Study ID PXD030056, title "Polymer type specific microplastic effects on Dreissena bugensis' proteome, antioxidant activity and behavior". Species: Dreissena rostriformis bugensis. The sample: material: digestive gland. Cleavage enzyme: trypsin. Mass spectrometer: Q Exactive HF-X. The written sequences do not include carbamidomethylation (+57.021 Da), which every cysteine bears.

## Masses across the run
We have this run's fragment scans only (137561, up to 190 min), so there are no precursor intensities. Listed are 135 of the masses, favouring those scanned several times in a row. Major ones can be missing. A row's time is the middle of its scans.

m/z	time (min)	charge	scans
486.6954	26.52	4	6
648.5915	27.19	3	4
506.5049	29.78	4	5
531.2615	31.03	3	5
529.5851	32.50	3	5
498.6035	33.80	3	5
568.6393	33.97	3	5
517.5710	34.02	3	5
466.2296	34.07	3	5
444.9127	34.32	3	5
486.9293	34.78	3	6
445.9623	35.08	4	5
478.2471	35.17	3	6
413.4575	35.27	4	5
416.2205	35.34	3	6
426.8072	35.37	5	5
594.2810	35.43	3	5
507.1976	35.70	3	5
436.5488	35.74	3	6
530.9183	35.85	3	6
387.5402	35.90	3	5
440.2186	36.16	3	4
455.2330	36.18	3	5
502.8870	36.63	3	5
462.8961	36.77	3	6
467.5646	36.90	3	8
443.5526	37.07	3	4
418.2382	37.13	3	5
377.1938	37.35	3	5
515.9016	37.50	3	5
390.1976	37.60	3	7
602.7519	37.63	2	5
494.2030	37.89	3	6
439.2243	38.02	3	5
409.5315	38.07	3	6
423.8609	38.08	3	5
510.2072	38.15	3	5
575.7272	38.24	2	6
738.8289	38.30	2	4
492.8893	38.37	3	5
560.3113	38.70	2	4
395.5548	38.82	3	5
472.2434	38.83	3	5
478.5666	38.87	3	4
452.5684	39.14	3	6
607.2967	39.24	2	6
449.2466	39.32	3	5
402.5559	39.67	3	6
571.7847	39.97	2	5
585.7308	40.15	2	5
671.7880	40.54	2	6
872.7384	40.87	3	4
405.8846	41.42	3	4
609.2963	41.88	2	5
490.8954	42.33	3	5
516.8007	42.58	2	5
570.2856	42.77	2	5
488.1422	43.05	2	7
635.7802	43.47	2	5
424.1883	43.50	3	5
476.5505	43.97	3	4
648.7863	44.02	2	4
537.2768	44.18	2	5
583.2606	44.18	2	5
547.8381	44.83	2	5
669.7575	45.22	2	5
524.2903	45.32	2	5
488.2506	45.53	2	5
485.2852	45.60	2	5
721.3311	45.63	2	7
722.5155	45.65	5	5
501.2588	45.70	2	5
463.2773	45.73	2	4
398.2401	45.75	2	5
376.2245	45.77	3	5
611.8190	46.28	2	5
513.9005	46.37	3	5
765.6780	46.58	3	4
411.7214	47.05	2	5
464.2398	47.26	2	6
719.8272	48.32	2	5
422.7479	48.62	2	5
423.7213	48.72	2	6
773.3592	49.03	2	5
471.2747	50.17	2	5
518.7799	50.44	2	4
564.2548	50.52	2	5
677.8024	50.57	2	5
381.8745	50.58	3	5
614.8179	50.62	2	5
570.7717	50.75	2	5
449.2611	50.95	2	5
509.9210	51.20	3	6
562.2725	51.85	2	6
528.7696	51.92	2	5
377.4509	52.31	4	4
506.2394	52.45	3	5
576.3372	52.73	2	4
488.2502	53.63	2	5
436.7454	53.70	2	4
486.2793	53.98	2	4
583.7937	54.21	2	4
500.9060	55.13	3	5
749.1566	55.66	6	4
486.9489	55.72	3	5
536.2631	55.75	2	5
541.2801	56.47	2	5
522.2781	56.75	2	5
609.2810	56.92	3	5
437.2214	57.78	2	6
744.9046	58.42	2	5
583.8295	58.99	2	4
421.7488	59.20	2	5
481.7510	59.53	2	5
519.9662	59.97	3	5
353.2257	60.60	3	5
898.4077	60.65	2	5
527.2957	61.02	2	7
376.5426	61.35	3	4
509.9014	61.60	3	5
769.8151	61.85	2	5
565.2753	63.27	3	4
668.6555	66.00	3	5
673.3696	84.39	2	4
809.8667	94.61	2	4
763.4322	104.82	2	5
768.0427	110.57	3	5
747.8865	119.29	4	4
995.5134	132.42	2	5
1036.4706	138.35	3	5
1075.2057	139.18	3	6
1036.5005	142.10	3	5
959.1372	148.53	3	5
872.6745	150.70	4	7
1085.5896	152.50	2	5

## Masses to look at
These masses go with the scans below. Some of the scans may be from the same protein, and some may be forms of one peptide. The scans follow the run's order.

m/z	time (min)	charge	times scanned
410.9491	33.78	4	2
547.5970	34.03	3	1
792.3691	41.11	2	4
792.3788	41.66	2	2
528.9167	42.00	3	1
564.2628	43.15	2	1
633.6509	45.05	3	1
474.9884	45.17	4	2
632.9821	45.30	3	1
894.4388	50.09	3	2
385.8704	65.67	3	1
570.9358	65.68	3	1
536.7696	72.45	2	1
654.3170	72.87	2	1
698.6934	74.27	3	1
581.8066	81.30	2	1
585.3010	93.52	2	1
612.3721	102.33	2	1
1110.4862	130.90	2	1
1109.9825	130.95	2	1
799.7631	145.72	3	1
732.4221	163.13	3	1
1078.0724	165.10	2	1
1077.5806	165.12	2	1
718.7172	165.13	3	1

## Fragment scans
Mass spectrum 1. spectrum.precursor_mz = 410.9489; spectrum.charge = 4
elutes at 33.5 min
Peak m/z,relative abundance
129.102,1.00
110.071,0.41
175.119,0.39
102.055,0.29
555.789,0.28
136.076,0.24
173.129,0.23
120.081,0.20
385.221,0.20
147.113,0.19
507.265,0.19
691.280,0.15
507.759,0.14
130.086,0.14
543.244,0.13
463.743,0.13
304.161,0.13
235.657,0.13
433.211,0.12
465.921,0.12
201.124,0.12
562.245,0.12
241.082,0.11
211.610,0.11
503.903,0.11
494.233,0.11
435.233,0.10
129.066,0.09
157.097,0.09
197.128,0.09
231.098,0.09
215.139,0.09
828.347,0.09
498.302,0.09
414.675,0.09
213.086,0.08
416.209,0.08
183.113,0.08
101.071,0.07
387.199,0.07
Suggested sequence: IEEAIKEHEEEER
ID confidence: 0.99
Matched peaks: 102.055 immonium E; 110.071 immonium H; 175.119 y1; 215.139 a2; 304.161 y2; 414.675 y6++; 433.211 y3; 543.244 y8++; 562.245 y4; 691.280 y5; 828.347 y6

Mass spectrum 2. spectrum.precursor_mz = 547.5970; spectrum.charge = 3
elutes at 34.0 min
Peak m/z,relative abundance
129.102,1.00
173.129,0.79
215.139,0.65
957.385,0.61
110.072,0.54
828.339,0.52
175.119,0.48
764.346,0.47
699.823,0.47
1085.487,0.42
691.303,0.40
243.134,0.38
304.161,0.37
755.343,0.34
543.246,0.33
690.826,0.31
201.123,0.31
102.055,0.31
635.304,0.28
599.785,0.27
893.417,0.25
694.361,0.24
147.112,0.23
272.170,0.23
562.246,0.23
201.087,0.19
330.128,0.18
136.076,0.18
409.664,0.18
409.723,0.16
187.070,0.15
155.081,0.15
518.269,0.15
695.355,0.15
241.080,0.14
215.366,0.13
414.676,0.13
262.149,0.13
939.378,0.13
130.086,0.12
Same neutral mass as scan 1, at another charge. The peaks in common include scan 1's y1, y2, y4, y6, y6++ and y8++.
Suggested sequence: IEEAIKEHEEEER
ID confidence: 0.99
Matched peaks: 102.055 immonium E; 110.072 immonium H; 175.119 y1; 201.087 EA internal; 215.139 a2; 243.134 b2; 304.161 y2; 330.128 EEA internal; 414.676 y6++; 543.246 y8++; 562.246 y4; 599.785 y9++; 635.304 y10++; 690.826 y11-H2O++; 699.823 y11++; 755.343 y12-H2O++; 764.346 y12++; 828.339 y6; 939.378 y7-H2O; 957.385 y7; 1085.487 y8

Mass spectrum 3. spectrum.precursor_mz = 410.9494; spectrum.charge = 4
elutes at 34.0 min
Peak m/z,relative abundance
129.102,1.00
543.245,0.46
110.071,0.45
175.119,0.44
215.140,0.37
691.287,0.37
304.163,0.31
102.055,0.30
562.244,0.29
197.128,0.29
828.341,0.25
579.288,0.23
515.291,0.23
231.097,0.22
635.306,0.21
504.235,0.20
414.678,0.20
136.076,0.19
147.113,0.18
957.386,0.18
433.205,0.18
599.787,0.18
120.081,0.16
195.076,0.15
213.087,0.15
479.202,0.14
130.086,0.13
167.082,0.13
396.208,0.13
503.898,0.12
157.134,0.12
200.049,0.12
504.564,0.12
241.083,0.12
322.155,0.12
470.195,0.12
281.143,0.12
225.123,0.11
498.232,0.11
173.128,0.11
Same neutral mass as scan 2, in a different charge state and at about the same time. Recurring here: scan 2's y2, y4, y6, y6++, y7, y8++, y9++ and y10++.
Suggested sequence: IEEAIKEHEEEER
ID confidence: 0.99
Matched peaks: 102.055 immonium E; 110.071 immonium H; 175.119 y1; 215.140 a2; 225.123 b2-H2O; 304.163 y2; 414.678 y6++; 433.205 y3; 470.195 y7-H2O++; 479.202 y7++; 543.245 y8++; 562.244 y4; 599.787 y9++; 635.306 y10++; 691.287 y5; 828.341 y6; 957.386 y7

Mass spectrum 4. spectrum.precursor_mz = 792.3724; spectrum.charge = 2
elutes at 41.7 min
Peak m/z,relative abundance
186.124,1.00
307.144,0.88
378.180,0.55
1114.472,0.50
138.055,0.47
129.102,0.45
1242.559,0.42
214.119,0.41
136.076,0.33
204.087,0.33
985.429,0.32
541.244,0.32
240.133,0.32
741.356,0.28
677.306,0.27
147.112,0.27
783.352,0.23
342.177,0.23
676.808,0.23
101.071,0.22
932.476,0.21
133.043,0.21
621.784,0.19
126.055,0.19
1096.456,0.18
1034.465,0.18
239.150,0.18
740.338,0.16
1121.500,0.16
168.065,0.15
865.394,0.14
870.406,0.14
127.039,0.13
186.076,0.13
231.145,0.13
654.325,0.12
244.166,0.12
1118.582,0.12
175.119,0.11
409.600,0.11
Suggested sequence: NVQKEDESLYACK
ID confidence: 0.99
Matched peaks: 101.071 immonium Q; 129.102 y1-H2O; 133.043 immonium C(cam); 136.076 immonium Y; 147.112 y1; 186.124 a2; 214.119 b2; 307.144 y2; 342.177 b3; 378.180 y3; 541.244 y4; 621.784 y10++; 654.325 y5; 676.808 y11-H2O++; 677.306 y11-NH3++; 741.356 y6; 870.406 y7; 985.429 y8; 1096.456 y9-H2O; 1114.472 y9; 1242.559 y10

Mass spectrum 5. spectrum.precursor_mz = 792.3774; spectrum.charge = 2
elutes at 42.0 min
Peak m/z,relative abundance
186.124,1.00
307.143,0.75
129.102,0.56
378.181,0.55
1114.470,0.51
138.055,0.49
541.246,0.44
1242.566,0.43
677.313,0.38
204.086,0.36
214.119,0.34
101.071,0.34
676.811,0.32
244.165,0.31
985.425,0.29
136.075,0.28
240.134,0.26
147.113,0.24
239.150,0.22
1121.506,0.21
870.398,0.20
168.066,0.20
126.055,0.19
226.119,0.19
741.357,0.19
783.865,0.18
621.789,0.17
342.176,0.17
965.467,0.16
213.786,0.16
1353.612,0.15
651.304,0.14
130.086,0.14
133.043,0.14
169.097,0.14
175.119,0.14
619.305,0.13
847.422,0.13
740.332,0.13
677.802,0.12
Same precursor as scan 4 and at about the same time. Recurring here: scan 4's y3, y4, y6, y7, y8, y9, y10 and y10++.
Suggested sequence: NVQKEDESLYACK
ID confidence: 0.90
Matched peaks: 101.071 immonium Q; 129.102 y1-H2O; 130.086 y1-NH3; 133.043 immonium C(cam); 136.075 immonium Y; 147.113 y1; 186.124 a2; 214.119 b2; 307.143 y2; 342.176 b3; 378.181 y3; 541.246 y4; 621.789 y10++; 676.811 y11-H2O++; 677.313 y11-NH3++; 741.357 y6; 783.865 p-NH3++; 870.398 y7; 985.425 y8; 1114.470 y9; 1242.566 y10; 1353.612 y11-NH3

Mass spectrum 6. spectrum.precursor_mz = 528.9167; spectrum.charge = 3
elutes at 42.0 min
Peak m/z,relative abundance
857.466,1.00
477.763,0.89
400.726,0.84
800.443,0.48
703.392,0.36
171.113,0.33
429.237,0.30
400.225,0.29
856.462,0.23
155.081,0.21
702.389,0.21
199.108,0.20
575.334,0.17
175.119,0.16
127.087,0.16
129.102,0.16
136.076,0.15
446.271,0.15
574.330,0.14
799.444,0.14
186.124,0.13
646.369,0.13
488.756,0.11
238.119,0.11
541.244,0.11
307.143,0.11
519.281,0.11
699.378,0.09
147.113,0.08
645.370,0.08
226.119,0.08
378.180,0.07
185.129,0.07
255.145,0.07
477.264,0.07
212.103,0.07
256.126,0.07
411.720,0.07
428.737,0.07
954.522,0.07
Suggested sequence: NVQKEDESLYACK via the M+1 peak
ID confidence: 0.80
Matched peaks: 129.102 y1-H2O; 136.076 immonium Y; 147.113 y1; 186.124 a2; 307.143 y2; 378.180 y3; 541.244 y4

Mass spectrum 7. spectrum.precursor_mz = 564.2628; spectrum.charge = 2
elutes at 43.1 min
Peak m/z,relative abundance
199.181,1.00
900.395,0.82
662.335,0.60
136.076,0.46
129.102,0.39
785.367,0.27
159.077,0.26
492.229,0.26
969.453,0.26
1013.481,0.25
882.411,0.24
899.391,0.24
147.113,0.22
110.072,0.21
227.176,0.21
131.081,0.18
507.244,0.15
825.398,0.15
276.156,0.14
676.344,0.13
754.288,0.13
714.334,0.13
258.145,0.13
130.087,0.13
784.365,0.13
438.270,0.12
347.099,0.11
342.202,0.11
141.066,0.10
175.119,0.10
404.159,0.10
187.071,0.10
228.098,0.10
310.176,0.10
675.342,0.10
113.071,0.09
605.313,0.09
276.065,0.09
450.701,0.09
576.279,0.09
Suggested sequence: GTSGYGLSEEK
ID confidence: 0.99
Matched peaks: 129.102 y1-H2O; 130.087 y1-NH3; 131.081 a2; 136.076 immonium Y; 141.066 b2-H2O; 147.113 y1; 159.077 b2; 228.098 b3-H2O; 258.145 y2-H2O; 276.156 y2; 492.229 y4; 605.313 y5; 662.335 y6; 825.398 y7; 969.453 y9
Likely co-fragmented peptide: LLDACDKYK [z=2] - 227.176 b2; 310.176 y2; 342.202 b3; 438.270 y3; 784.365 y6; 899.391 y7

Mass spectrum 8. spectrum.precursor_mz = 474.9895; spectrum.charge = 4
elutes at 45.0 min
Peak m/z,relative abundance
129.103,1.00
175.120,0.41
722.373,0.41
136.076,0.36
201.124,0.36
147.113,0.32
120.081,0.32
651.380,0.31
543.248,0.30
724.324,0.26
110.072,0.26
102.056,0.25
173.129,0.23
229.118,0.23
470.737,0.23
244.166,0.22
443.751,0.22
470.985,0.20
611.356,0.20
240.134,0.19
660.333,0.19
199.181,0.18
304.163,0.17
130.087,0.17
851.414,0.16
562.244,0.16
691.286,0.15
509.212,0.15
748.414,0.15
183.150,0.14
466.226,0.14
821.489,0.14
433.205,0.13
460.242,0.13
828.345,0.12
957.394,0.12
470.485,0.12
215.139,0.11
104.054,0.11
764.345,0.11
Compared with scan 2, this peptide measures about 256.16 Da heavier. The peaks in common include that scan's y1, y2, y4, y6, y7, y8++ and y12++.
Suggested sequence: QKIEEAIKEHEEEER
ID confidence: 0.99
Matched peaks: 102.056 immonium E; 110.072 immonium H; 120.081 b2-H2O++; 175.120 y1; 240.134 b2-NH3; 304.163 y2; 433.205 y3; 470.485 p-H2O++++; 470.737 p-NH3++++; 470.985 p-NH3++++ iso1; 543.248 y8++; 562.244 y4; 691.286 y5; 764.345 y12++; 828.345 y6; 957.394 y7

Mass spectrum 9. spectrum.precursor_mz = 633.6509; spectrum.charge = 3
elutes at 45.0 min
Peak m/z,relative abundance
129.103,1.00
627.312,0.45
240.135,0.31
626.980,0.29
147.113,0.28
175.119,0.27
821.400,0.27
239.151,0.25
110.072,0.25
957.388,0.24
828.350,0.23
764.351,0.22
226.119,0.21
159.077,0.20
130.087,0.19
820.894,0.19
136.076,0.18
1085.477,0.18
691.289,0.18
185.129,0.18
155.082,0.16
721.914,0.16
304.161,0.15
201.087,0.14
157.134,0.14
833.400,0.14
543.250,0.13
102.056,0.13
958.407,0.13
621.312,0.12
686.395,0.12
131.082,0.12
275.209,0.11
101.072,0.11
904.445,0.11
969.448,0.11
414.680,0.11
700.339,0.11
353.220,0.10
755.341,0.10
Suggested sequence: QKIEEAIKEHEEEER via the M+2 peak
ID confidence: 0.99
Matched peaks: 101.072 a1; 102.056 immonium E; 110.072 immonium H; 157.134 AI-CO internal; 175.119 y1; 185.129 AI internal; 201.087 EA internal; 239.151 b2-H2O; 240.135 b2-NH3; 304.161 y2; 353.220 b3-NH3; 414.680 y6++; 543.250 y8++; 626.980 p-H2O+++; 627.312 p-NH3+++; 691.289 y5; 755.341 y12-H2O++; 764.351 y12++; 820.894 y13++; 821.400 y13++ iso1; 828.350 y6; 957.388 y7; 1085.477 y8

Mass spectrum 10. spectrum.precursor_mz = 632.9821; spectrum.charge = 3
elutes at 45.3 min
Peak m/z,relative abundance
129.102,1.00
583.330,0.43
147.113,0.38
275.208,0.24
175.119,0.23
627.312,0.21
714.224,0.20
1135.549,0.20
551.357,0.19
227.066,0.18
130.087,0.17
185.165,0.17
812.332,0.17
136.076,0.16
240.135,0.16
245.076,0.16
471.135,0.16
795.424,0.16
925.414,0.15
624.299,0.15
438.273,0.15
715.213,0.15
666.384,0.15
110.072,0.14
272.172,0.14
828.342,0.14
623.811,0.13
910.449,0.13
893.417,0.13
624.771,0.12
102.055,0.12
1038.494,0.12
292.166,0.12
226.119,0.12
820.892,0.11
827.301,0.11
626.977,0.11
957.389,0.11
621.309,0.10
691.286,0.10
Same neutral mass as scan 8, at another charge and at about the same time. Shared peaks include that scan's y1, y5, y6 and y7.
Suggested sequence: QKIEEAIKEHEEEER
ID confidence: 0.90
Matched peaks: 102.055 immonium E; 110.072 immonium H; 175.119 y1; 240.135 b2-NH3; 626.977 p-H2O+++; 627.312 p-NH3+++; 691.286 y5; 795.424 b7-NH3; 820.892 y13++; 828.342 y6; 957.389 y7

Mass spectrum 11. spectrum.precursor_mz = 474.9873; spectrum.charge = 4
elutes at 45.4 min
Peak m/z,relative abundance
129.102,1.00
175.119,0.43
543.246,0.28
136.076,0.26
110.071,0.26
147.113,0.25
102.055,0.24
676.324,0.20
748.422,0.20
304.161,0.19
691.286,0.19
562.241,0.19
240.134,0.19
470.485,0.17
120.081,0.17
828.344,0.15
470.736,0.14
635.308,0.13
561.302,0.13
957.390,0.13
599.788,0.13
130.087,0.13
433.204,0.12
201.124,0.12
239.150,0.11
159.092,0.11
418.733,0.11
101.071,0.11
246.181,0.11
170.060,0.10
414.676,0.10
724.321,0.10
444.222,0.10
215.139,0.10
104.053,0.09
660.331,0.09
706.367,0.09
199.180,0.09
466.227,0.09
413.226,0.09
The same neutral mass as scan 10, at another charge and at about the same time. The peaks in common include that scan's y1, y5, y6 and y7.
Suggested sequence: QKIEEAIKEHEEEER
ID confidence: 0.99
Matched peaks: 101.071 a1; 102.055 immonium E; 110.071 immonium H; 120.081 b2-H2O++; 175.119 y1; 239.150 b2-H2O; 240.134 b2-NH3; 304.161 y2; 414.676 y6++; 433.204 y3; 470.485 p-H2O++++; 470.736 p-NH3++++; 543.246 y8++; 562.241 y4; 599.788 y9++; 635.308 y10++; 691.286 y5; 828.344 y6; 957.390 y7

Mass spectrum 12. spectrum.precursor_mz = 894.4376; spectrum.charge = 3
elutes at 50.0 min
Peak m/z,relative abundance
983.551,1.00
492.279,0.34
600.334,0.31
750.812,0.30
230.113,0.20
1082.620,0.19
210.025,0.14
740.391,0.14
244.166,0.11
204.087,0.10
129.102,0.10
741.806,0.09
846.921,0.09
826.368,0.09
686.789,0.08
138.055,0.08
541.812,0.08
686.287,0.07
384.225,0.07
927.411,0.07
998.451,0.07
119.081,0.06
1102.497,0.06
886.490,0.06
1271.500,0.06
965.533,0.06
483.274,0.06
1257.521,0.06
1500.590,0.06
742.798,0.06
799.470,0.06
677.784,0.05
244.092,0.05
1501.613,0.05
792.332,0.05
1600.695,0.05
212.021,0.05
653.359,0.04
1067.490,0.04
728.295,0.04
Suggested sequence: not identified

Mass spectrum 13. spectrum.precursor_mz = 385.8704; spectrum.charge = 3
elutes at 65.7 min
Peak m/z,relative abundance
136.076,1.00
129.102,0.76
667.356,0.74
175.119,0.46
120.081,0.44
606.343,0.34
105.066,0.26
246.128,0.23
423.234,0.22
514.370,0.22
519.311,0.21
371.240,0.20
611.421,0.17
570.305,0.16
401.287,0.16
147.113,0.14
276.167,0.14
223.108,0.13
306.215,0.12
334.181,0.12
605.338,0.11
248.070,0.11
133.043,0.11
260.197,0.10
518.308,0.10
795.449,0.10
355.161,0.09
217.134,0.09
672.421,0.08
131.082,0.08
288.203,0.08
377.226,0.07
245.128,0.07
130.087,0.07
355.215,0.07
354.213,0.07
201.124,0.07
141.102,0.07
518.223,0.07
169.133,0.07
Suggested sequence: SCIKPFFTR
ID confidence: 0.99
Matched peaks: 120.081 immonium F; 133.043 immonium C(cam); 175.119 y1; 245.128 b4++; 248.070 b2; 276.167 y2; 334.181 y5++; 423.234 y3; 570.305 y4; 667.356 y5; 795.449 y6

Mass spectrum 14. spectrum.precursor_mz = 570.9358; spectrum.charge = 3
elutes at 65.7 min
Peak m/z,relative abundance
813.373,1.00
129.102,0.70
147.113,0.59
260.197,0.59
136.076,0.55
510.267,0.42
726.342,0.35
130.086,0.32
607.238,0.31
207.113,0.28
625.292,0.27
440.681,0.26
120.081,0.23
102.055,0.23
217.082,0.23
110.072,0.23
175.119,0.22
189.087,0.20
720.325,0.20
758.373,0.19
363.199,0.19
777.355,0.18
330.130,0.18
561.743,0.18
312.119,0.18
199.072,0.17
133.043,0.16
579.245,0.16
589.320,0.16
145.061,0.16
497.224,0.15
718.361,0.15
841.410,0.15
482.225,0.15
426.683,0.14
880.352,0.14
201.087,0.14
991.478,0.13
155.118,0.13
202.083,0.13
Suggested sequence: SGGMHHICLEVDDIK
ID confidence: 0.99
Matched peaks: 102.055 immonium E; 110.072 immonium H; 129.102 y1-H2O; 130.086 y1-NH3; 133.043 immonium C(cam); 145.061 b2; 147.113 y1; 202.083 b3; 260.197 y2; 330.130 VDD internal; 440.681 b8++; 497.224 b9++; 561.743 b10++; 579.245 a6; 589.320 y5; 607.238 b6; 718.361 y6; 720.325 b7; 880.352 b8; 991.478 y8

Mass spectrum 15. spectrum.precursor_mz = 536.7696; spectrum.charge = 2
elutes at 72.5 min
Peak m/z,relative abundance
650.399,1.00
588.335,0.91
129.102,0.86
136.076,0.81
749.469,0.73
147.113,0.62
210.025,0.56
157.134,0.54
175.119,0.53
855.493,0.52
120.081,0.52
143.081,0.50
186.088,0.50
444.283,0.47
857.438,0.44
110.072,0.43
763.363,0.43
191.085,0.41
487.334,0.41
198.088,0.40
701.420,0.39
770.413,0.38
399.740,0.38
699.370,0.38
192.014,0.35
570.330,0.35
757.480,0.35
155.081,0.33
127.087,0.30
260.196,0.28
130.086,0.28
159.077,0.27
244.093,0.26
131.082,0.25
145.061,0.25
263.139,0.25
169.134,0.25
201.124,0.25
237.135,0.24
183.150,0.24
Suggested sequence: GSASAEYFLK
ID confidence: 0.99
Matched peaks: 120.081 immonium F; 129.102 y1-H2O; 130.086 y1-NH3; 136.076 immonium Y; 145.061 b2; 147.113 y1; 198.088 b3-H2O; 260.196 y2; 570.330 y4; 699.370 y5; 770.413 y6; 857.438 y7

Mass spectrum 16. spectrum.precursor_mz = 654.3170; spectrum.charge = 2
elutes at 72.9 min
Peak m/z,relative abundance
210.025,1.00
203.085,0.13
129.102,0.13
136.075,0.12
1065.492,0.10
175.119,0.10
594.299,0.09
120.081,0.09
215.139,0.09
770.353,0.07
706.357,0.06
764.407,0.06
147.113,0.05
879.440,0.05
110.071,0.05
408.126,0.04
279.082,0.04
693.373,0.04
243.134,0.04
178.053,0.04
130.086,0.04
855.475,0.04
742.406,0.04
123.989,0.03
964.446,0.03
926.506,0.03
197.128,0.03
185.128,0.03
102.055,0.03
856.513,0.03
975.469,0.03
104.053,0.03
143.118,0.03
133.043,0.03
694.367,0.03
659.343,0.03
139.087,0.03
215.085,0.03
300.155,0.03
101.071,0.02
Suggested sequence: LEGEDAVSFANR
ID confidence: 0.99
Matched peaks: 102.055 immonium E; 120.081 immonium F; 175.119 y1; 215.139 a2; 243.134 b2; 300.155 b3; 594.299 y5; 693.373 y6; 764.407 y7; 879.440 y8; 1065.492 y10

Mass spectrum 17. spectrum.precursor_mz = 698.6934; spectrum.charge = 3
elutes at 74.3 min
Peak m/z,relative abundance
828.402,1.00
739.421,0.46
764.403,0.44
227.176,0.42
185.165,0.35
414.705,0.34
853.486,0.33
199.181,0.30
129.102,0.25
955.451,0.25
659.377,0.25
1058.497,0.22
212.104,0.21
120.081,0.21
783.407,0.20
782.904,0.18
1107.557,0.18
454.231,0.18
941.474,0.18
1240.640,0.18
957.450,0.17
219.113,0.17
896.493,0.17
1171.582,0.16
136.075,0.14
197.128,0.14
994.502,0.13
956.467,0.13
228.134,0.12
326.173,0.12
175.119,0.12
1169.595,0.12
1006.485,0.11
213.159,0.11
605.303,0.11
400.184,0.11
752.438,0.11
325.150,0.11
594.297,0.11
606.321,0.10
Suggested sequence: VLDSNPNIADLSDPNRPQK via the M+1 peak
ID confidence: 0.90
Matched peaks: 129.102 y1-H2O; 185.165 a2; 213.159 b2; 739.421 y6; 782.904 y14++; 783.407 y14++ iso1; 941.474 y8; 1169.595 y10; 1240.640 y11

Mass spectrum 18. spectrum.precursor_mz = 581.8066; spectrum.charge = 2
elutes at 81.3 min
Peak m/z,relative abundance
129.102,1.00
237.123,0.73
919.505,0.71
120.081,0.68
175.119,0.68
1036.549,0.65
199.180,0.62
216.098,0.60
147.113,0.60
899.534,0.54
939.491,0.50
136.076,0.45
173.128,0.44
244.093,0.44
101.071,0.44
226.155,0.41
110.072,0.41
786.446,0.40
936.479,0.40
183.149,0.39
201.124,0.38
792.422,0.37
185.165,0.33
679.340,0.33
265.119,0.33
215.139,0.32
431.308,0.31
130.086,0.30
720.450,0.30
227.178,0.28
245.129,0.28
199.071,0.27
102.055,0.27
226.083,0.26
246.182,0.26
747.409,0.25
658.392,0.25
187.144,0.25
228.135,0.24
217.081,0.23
Suggested sequence: NEGFQELVVK
ID confidence: 0.65
Matched peaks: 101.071 immonium Q; 102.055 immonium E; 120.081 immonium F; 129.102 y1-H2O; 130.086 y1-NH3; 147.113 y1; 216.098 a2; 226.083 b2-H2O; 244.093 b2; 246.182 y2

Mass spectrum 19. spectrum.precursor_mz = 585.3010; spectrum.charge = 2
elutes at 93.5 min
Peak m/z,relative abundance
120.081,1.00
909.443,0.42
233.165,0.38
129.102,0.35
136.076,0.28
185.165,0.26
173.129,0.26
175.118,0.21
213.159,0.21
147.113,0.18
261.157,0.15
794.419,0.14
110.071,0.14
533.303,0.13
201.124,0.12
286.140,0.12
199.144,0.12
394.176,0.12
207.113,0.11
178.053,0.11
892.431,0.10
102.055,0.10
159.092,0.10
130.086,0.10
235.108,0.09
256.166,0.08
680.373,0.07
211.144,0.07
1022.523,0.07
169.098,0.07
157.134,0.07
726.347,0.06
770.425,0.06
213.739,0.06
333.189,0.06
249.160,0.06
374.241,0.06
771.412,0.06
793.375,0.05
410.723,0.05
Suggested sequence: FIDNFSIGTR
ID confidence: 0.99
Matched peaks: 120.081 immonium F; 173.129 SI-CO internal; 175.118 y1; 201.124 SI internal; 207.113 FS-CO internal; 233.165 a2; 235.108 FS internal; 261.157 b2; 333.189 y3; 533.303 y5; 680.373 y6; 794.419 y7; 909.443 y8; 1022.523 y9

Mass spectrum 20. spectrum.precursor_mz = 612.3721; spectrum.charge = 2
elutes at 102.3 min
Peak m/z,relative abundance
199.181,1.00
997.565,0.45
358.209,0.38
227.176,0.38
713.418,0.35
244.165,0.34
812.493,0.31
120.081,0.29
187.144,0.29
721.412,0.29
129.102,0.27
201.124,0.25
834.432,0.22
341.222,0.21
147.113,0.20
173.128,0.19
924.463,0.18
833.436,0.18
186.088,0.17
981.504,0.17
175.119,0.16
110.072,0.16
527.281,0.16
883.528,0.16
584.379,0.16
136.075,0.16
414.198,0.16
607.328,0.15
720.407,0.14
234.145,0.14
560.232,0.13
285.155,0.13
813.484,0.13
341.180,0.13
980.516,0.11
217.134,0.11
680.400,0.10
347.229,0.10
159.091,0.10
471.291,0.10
Suggested sequence: LINAVELINPK
ID confidence: 0.99
Matched peaks: 129.102 y1-H2O; 147.113 y1; 186.088 NA internal; 199.181 a2; 227.176 b2; 244.165 y2; 285.155 NAV internal; 341.180 y3-NH3; 341.222 b3; 358.209 y3; 414.198 NAVE internal; 471.291 y4; 584.379 y5; 713.418 y6; 812.493 y7; 883.528 y8; 997.565 y9

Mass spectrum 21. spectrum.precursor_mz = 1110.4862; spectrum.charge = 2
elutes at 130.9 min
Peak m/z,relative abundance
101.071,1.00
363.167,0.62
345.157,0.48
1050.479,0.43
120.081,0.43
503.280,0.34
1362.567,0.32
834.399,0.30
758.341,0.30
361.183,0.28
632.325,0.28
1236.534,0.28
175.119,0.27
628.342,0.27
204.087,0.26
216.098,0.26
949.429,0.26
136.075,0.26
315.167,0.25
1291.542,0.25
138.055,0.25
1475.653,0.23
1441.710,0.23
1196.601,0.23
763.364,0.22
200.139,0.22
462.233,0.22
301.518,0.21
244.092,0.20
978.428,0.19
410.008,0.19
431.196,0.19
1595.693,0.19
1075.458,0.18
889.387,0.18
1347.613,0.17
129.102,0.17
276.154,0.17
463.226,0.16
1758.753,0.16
Suggested sequence: FSQVYDDQWTDAMENLEK via the M+1 peak
ID confidence: 0.99
Matched peaks: 101.071 immonium Q; 120.081 immonium F; 129.102 y1-H2O; 136.075 immonium Y; 216.098 SQ internal; 244.092 DQ internal; 276.154 y2; 315.167 SQV internal; 345.157 b3-H2O; 363.167 b3; 462.233 b4; 503.280 y4; 632.325 y5; 763.364 y6; 834.399 y7; 949.429 y8; 1050.479 y9

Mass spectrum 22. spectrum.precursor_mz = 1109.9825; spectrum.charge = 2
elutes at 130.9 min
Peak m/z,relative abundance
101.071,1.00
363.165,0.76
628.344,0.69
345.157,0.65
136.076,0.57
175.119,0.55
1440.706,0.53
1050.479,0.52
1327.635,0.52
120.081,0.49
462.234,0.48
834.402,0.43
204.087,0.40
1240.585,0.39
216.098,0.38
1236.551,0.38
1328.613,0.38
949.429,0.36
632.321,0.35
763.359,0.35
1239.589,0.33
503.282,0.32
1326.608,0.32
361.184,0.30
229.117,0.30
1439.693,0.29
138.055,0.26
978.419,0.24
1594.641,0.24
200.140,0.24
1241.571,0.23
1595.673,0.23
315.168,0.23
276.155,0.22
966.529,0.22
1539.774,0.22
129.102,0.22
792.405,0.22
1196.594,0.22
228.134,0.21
Suggested sequence: FSQVYDDQWTDAMENLEK
ID confidence: 0.99
Matched peaks: 101.071 immonium Q; 120.081 immonium F; 129.102 y1-H2O; 136.076 immonium Y; 200.140 QV-CO internal; 216.098 SQ internal; 228.134 QV internal; 276.155 y2; 315.168 SQV internal; 345.157 b3-H2O; 363.165 b3; 462.234 b4; 503.282 y4; 632.321 y5; 763.359 y6; 834.402 y7; 949.429 y8; 1050.479 y9; 1236.551 y10

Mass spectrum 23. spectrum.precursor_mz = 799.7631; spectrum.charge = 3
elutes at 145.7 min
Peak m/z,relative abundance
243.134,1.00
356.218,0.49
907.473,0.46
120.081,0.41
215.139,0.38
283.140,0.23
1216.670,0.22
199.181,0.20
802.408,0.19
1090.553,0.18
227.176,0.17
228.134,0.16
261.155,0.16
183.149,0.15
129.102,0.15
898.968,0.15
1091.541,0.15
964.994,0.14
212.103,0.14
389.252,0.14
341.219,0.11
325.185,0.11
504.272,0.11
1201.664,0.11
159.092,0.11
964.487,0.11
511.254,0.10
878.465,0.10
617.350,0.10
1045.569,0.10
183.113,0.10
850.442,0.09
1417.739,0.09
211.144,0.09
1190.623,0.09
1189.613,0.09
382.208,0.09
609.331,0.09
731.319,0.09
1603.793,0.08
Suggested sequence: IELLNPLGENSPIQNFLDKNK via the M+1 peak
ID confidence: 0.65
Also possible: IELLN(+0.98)PLGENSPIQNFLDKNK - 0.35
Deamidation and a 13C precursor both add about 1 Da.
Matched peaks (top candidate): 120.081 immonium F; 129.102 y1-H2O; 183.149 PL-CO internal; 199.181 LL-CO internal; 211.144 PL internal; 212.103 NP internal; 215.139 a2; 227.176 LL internal; 228.134 LN internal; 243.134 b2; 261.155 y2; 325.185 LNP internal; 341.219 LLN internal; 356.218 b3; 382.208 NPLG internal; 389.252 y3; 504.272 y4; 617.350 y5; 802.408 y14++; 850.442 y15-NH3++; 878.465 y7; 898.968 y16-NH3++; 907.473 y16++; 964.487 y17++; 964.994 y17++ iso1; 1216.670 y10; 1417.739 y12; 1603.793 y14

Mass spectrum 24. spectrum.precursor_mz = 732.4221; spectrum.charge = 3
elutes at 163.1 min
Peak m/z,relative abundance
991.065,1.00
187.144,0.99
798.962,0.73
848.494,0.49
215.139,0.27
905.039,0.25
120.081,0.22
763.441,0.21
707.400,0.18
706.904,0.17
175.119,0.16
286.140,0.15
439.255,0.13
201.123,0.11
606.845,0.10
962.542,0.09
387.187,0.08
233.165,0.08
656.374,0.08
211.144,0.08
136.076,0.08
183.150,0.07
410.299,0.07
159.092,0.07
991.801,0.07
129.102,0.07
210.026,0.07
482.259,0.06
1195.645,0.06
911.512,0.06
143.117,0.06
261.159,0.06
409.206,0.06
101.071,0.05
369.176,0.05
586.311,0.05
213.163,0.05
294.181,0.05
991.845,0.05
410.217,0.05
Suggested sequence: TLGDLVALTVGNLGENIALRR
ID confidence: 0.99
Matched peaks: 175.119 y1; 187.144 a2; 201.123 TV internal; 215.139 b2; 286.140 LGD internal; 369.176 b4-H2O; 387.187 b4; 482.259 b5-H2O; 606.845 y11++; 656.374 y12++; 706.904 y13++; 707.400 y13++ iso1; 763.441 y14++; 798.962 y15++; 848.494 y16++; 905.039 y17++; 911.512 y8-NH3; 962.542 y18++; 991.065 y19++; 1195.645 y11-NH3

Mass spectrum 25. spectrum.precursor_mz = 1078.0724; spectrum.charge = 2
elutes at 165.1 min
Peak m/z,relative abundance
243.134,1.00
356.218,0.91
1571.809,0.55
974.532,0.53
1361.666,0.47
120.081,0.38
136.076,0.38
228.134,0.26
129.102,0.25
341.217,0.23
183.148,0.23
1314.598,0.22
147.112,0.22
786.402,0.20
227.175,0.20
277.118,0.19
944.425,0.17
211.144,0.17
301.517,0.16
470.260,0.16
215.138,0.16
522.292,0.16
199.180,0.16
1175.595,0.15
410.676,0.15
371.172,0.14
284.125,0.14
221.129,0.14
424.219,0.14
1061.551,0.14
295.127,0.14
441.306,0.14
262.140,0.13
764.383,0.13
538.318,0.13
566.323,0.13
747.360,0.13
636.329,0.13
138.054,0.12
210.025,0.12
Suggested sequence: IELLNPLGENSPIQNFLDK via the M+1 peak
ID confidence: 0.85
Also possible: IELLN(+0.98)PLGENSPIQNFLDK - 0.10
Deamidation and a 13C precursor both add about 1 Da.
Matched peaks (top candidate): 120.081 immonium F; 129.102 y1-H2O; 147.112 y1; 183.148 PL-CO internal; 199.180 LL-CO internal; 211.144 PL internal; 215.138 a2; 227.175 LL internal; 228.134 LN internal; 243.134 b2; 262.140 y2; 341.217 LLN internal; 356.218 b3; 470.260 ELLN internal; 522.292 y4; 566.323 b5-NH3; 636.329 y5; 747.360 y6-NH3; 764.383 y6; 786.402 y14++; 974.532 y8; 1061.551 y9; 1175.595 y10; 1361.666 y12; 1571.809 y14

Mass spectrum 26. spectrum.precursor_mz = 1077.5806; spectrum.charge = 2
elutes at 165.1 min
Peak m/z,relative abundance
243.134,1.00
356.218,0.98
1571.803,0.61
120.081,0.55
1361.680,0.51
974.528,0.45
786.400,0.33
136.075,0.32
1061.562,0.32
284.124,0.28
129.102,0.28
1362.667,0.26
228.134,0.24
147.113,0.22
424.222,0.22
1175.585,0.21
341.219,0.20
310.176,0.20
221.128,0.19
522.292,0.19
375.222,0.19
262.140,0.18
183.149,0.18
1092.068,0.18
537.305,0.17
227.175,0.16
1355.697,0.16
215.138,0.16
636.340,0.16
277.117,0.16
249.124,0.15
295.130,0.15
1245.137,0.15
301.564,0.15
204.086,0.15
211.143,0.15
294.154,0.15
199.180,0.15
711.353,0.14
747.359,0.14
Suggested sequence: IELLNPLGENSPIQNFLDK
ID confidence: 0.99
Matched peaks: 120.081 immonium F; 129.102 y1-H2O; 147.113 y1; 183.149 PL-CO internal; 199.180 LL-CO internal; 211.143 PL internal; 215.138 a2; 227.175 LL internal; 228.134 LN internal; 243.134 b2; 262.140 y2; 341.219 LLN internal; 356.218 b3; 375.222 y3; 522.292 y4; 636.340 y5; 747.359 y6-NH3; 786.400 y14++; 974.528 y8; 1061.562 y9; 1361.680 y12; 1571.803 y14

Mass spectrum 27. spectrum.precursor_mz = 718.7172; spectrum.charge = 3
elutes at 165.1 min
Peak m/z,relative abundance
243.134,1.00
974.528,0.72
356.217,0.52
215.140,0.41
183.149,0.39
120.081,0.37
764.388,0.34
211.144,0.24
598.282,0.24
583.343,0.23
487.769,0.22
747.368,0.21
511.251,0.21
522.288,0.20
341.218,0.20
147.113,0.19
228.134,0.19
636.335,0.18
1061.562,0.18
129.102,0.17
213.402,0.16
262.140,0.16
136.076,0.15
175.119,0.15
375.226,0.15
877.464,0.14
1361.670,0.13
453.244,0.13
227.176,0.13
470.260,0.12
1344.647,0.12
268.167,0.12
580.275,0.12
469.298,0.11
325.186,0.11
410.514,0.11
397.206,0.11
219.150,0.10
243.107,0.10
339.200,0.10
Same neutral mass as scan 26, in a different charge state and at about the same time. The peaks in common include scan 26's y1, y2, y3, y4, y5, y8, y9 and y12.
Suggested sequence: IELLNPLGENSPIQNFLDK
ID confidence: 0.99
Matched peaks: 120.081 immonium F; 129.102 y1-H2O; 147.113 y1; 183.149 PL-CO internal; 211.144 PL internal; 215.140 a2; 227.176 LL internal; 228.134 LN internal; 243.107 QN internal; 243.134 b2; 262.140 y2; 268.167 PLG internal; 325.186 LNP internal; 339.200 PIQ internal; 341.218 LLN internal; 356.217 b3; 375.226 y3; 397.206 PLGE internal; 453.244 PIQN internal; 469.298 b4; 470.260 ELLN internal; 487.769 y8++; 511.251 PLGEN internal; 522.288 y4; 583.343 b5; 598.282 PLGENS internal; 636.335 y5; 747.368 y6-NH3; 764.388 y6; 974.528 y8; 1061.562 y9; 1344.647 y12-NH3; 1361.670 y12

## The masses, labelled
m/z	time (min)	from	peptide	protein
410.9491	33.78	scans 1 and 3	IEEAIKEHEEEER	Hsp90 co-chaperone Cdc37 (A0A9D4D1X2)
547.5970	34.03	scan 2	IEEAIKEHEEEER	Hsp90 co-chaperone Cdc37 (A0A9D4D1X2)
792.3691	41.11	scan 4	NVQKEDESLYACK	Ig-like domain-containing protein (A0A9D4BFB3)
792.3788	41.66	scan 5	NVQKEDESLYACK	Ig-like domain-containing protein (A0A9D4BFB3)
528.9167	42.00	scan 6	NVQKEDESLYACK via the M+1 peak (uncertain)	Ig-like domain-containing protein (A0A9D4BFB3), if the peptide is right
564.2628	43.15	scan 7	GTSGYGLSEEK	Ig-like domain-containing protein (A0A9D4BFB3)
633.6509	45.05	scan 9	QKIEEAIKEHEEEER via the M+2 peak	Hsp90 co-chaperone Cdc37 (A0A9D4D1X2)
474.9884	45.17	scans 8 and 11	QKIEEAIKEHEEEER	Hsp90 co-chaperone Cdc37 (A0A9D4D1X2)
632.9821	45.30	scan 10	QKIEEAIKEHEEEER	Hsp90 co-chaperone Cdc37 (A0A9D4D1X2)
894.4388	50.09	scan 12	not assigned	-
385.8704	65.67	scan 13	SCIKPFFTR	Hsp90 co-chaperone Cdc37 (A0A9D4D1X2)
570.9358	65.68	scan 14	SGGMHHICLEVDDIK	Methylmalonyl-CoA epimerase, mitochondrial (A0A9D4H9N2)
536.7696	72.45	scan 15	GSASAEYFLK	Phosphopantothenate--cysteine ligase (A0A9D3YGA6)
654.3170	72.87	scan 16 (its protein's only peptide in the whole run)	LEGEDAVSFANR	Phospholipid/glycerol acyltransferase domain-containing protein (A0A9D4LEP3) (rests on one peptide)
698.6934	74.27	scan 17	VLDSNPNIADLSDPNRPQK via the M+1 peak	Mitochondria-eating protein (A0A9D4K2R1)
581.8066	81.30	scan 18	NEGFQELVVK (uncertain)	Elongation factor Ts, mitochondrial (A0A9D4I8P6), if the peptide is right
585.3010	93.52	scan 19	FIDNFSIGTR	Phosphopantothenate--cysteine ligase (A0A9D3YGA6)
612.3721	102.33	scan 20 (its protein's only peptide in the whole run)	LINAVELINPK	Methionine--tRNA ligase, cytoplasmic (A0A9D3Y3E4) (rests on one peptide)
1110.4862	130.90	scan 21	FSQVYDDQWTDAMENLEK via the M+1 peak	Mitochondria-eating protein (A0A9D4K2R1)
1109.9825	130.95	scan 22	FSQVYDDQWTDAMENLEK	Mitochondria-eating protein (A0A9D4K2R1)
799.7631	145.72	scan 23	IELLNPLGENSPIQNFLDKNK via the M+1 peak (uncertain)	Methylmalonyl-CoA epimerase, mitochondrial (A0A9D4H9N2)
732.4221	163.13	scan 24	TLGDLVALTVGNLGENIALRR	Elongation factor Ts, mitochondrial (A0A9D4I8P6)
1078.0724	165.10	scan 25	IELLNPLGENSPIQNFLDK via the M+1 peak	Methylmalonyl-CoA epimerase, mitochondrial (A0A9D4H9N2)
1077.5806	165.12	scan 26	IELLNPLGENSPIQNFLDK	Methylmalonyl-CoA epimerase, mitochondrial (A0A9D4H9N2)
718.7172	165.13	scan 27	IELLNPLGENSPIQNFLDK	Methylmalonyl-CoA epimerase, mitochondrial (A0A9D4H9N2)

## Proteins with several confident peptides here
- Scans 1, 2, 3, 8, 9, 10, 11 and 13: 3 peptides of Hsp90 co-chaperone Cdc37 (DPMN_043865, A0A9D4D1X2, Dreissena polymorpha). These scans cover residues 27-35 and 64-78 of its 167 residues.
- Scans 4, 5 and 7: 2 peptides of Ig-like domain-containing protein (DPMN_193788, A0A9D4BFB3, Dreissena polymorpha). These scans cover residues 283-295 and 480-490 of its 720 residues. Scan 6 may belong here too.
- Scans 14, 23, 25, 26 and 27: 3 peptides of Methylmalonyl-CoA epimerase, mitochondrial (DPMN_103368, A0A9D4H9N2, Dreissena polymorpha). These scans cover residues 89-124 of its 150 residues.
- Scans 15 and 19: 2 peptides of Phosphopantothenate--cysteine ligase (DPMN_075015, A0A9D3YGA6, Dreissena polymorpha). These scans cover residues 58-77 of its 305 residues.
- Scans 17, 21 and 22: 2 peptides of Mitochondria-eating protein (DPMN_103692, A0A9D4K2R1, Dreissena polymorpha). These scans cover residues 357-375 and 380-397 of its 635 residues.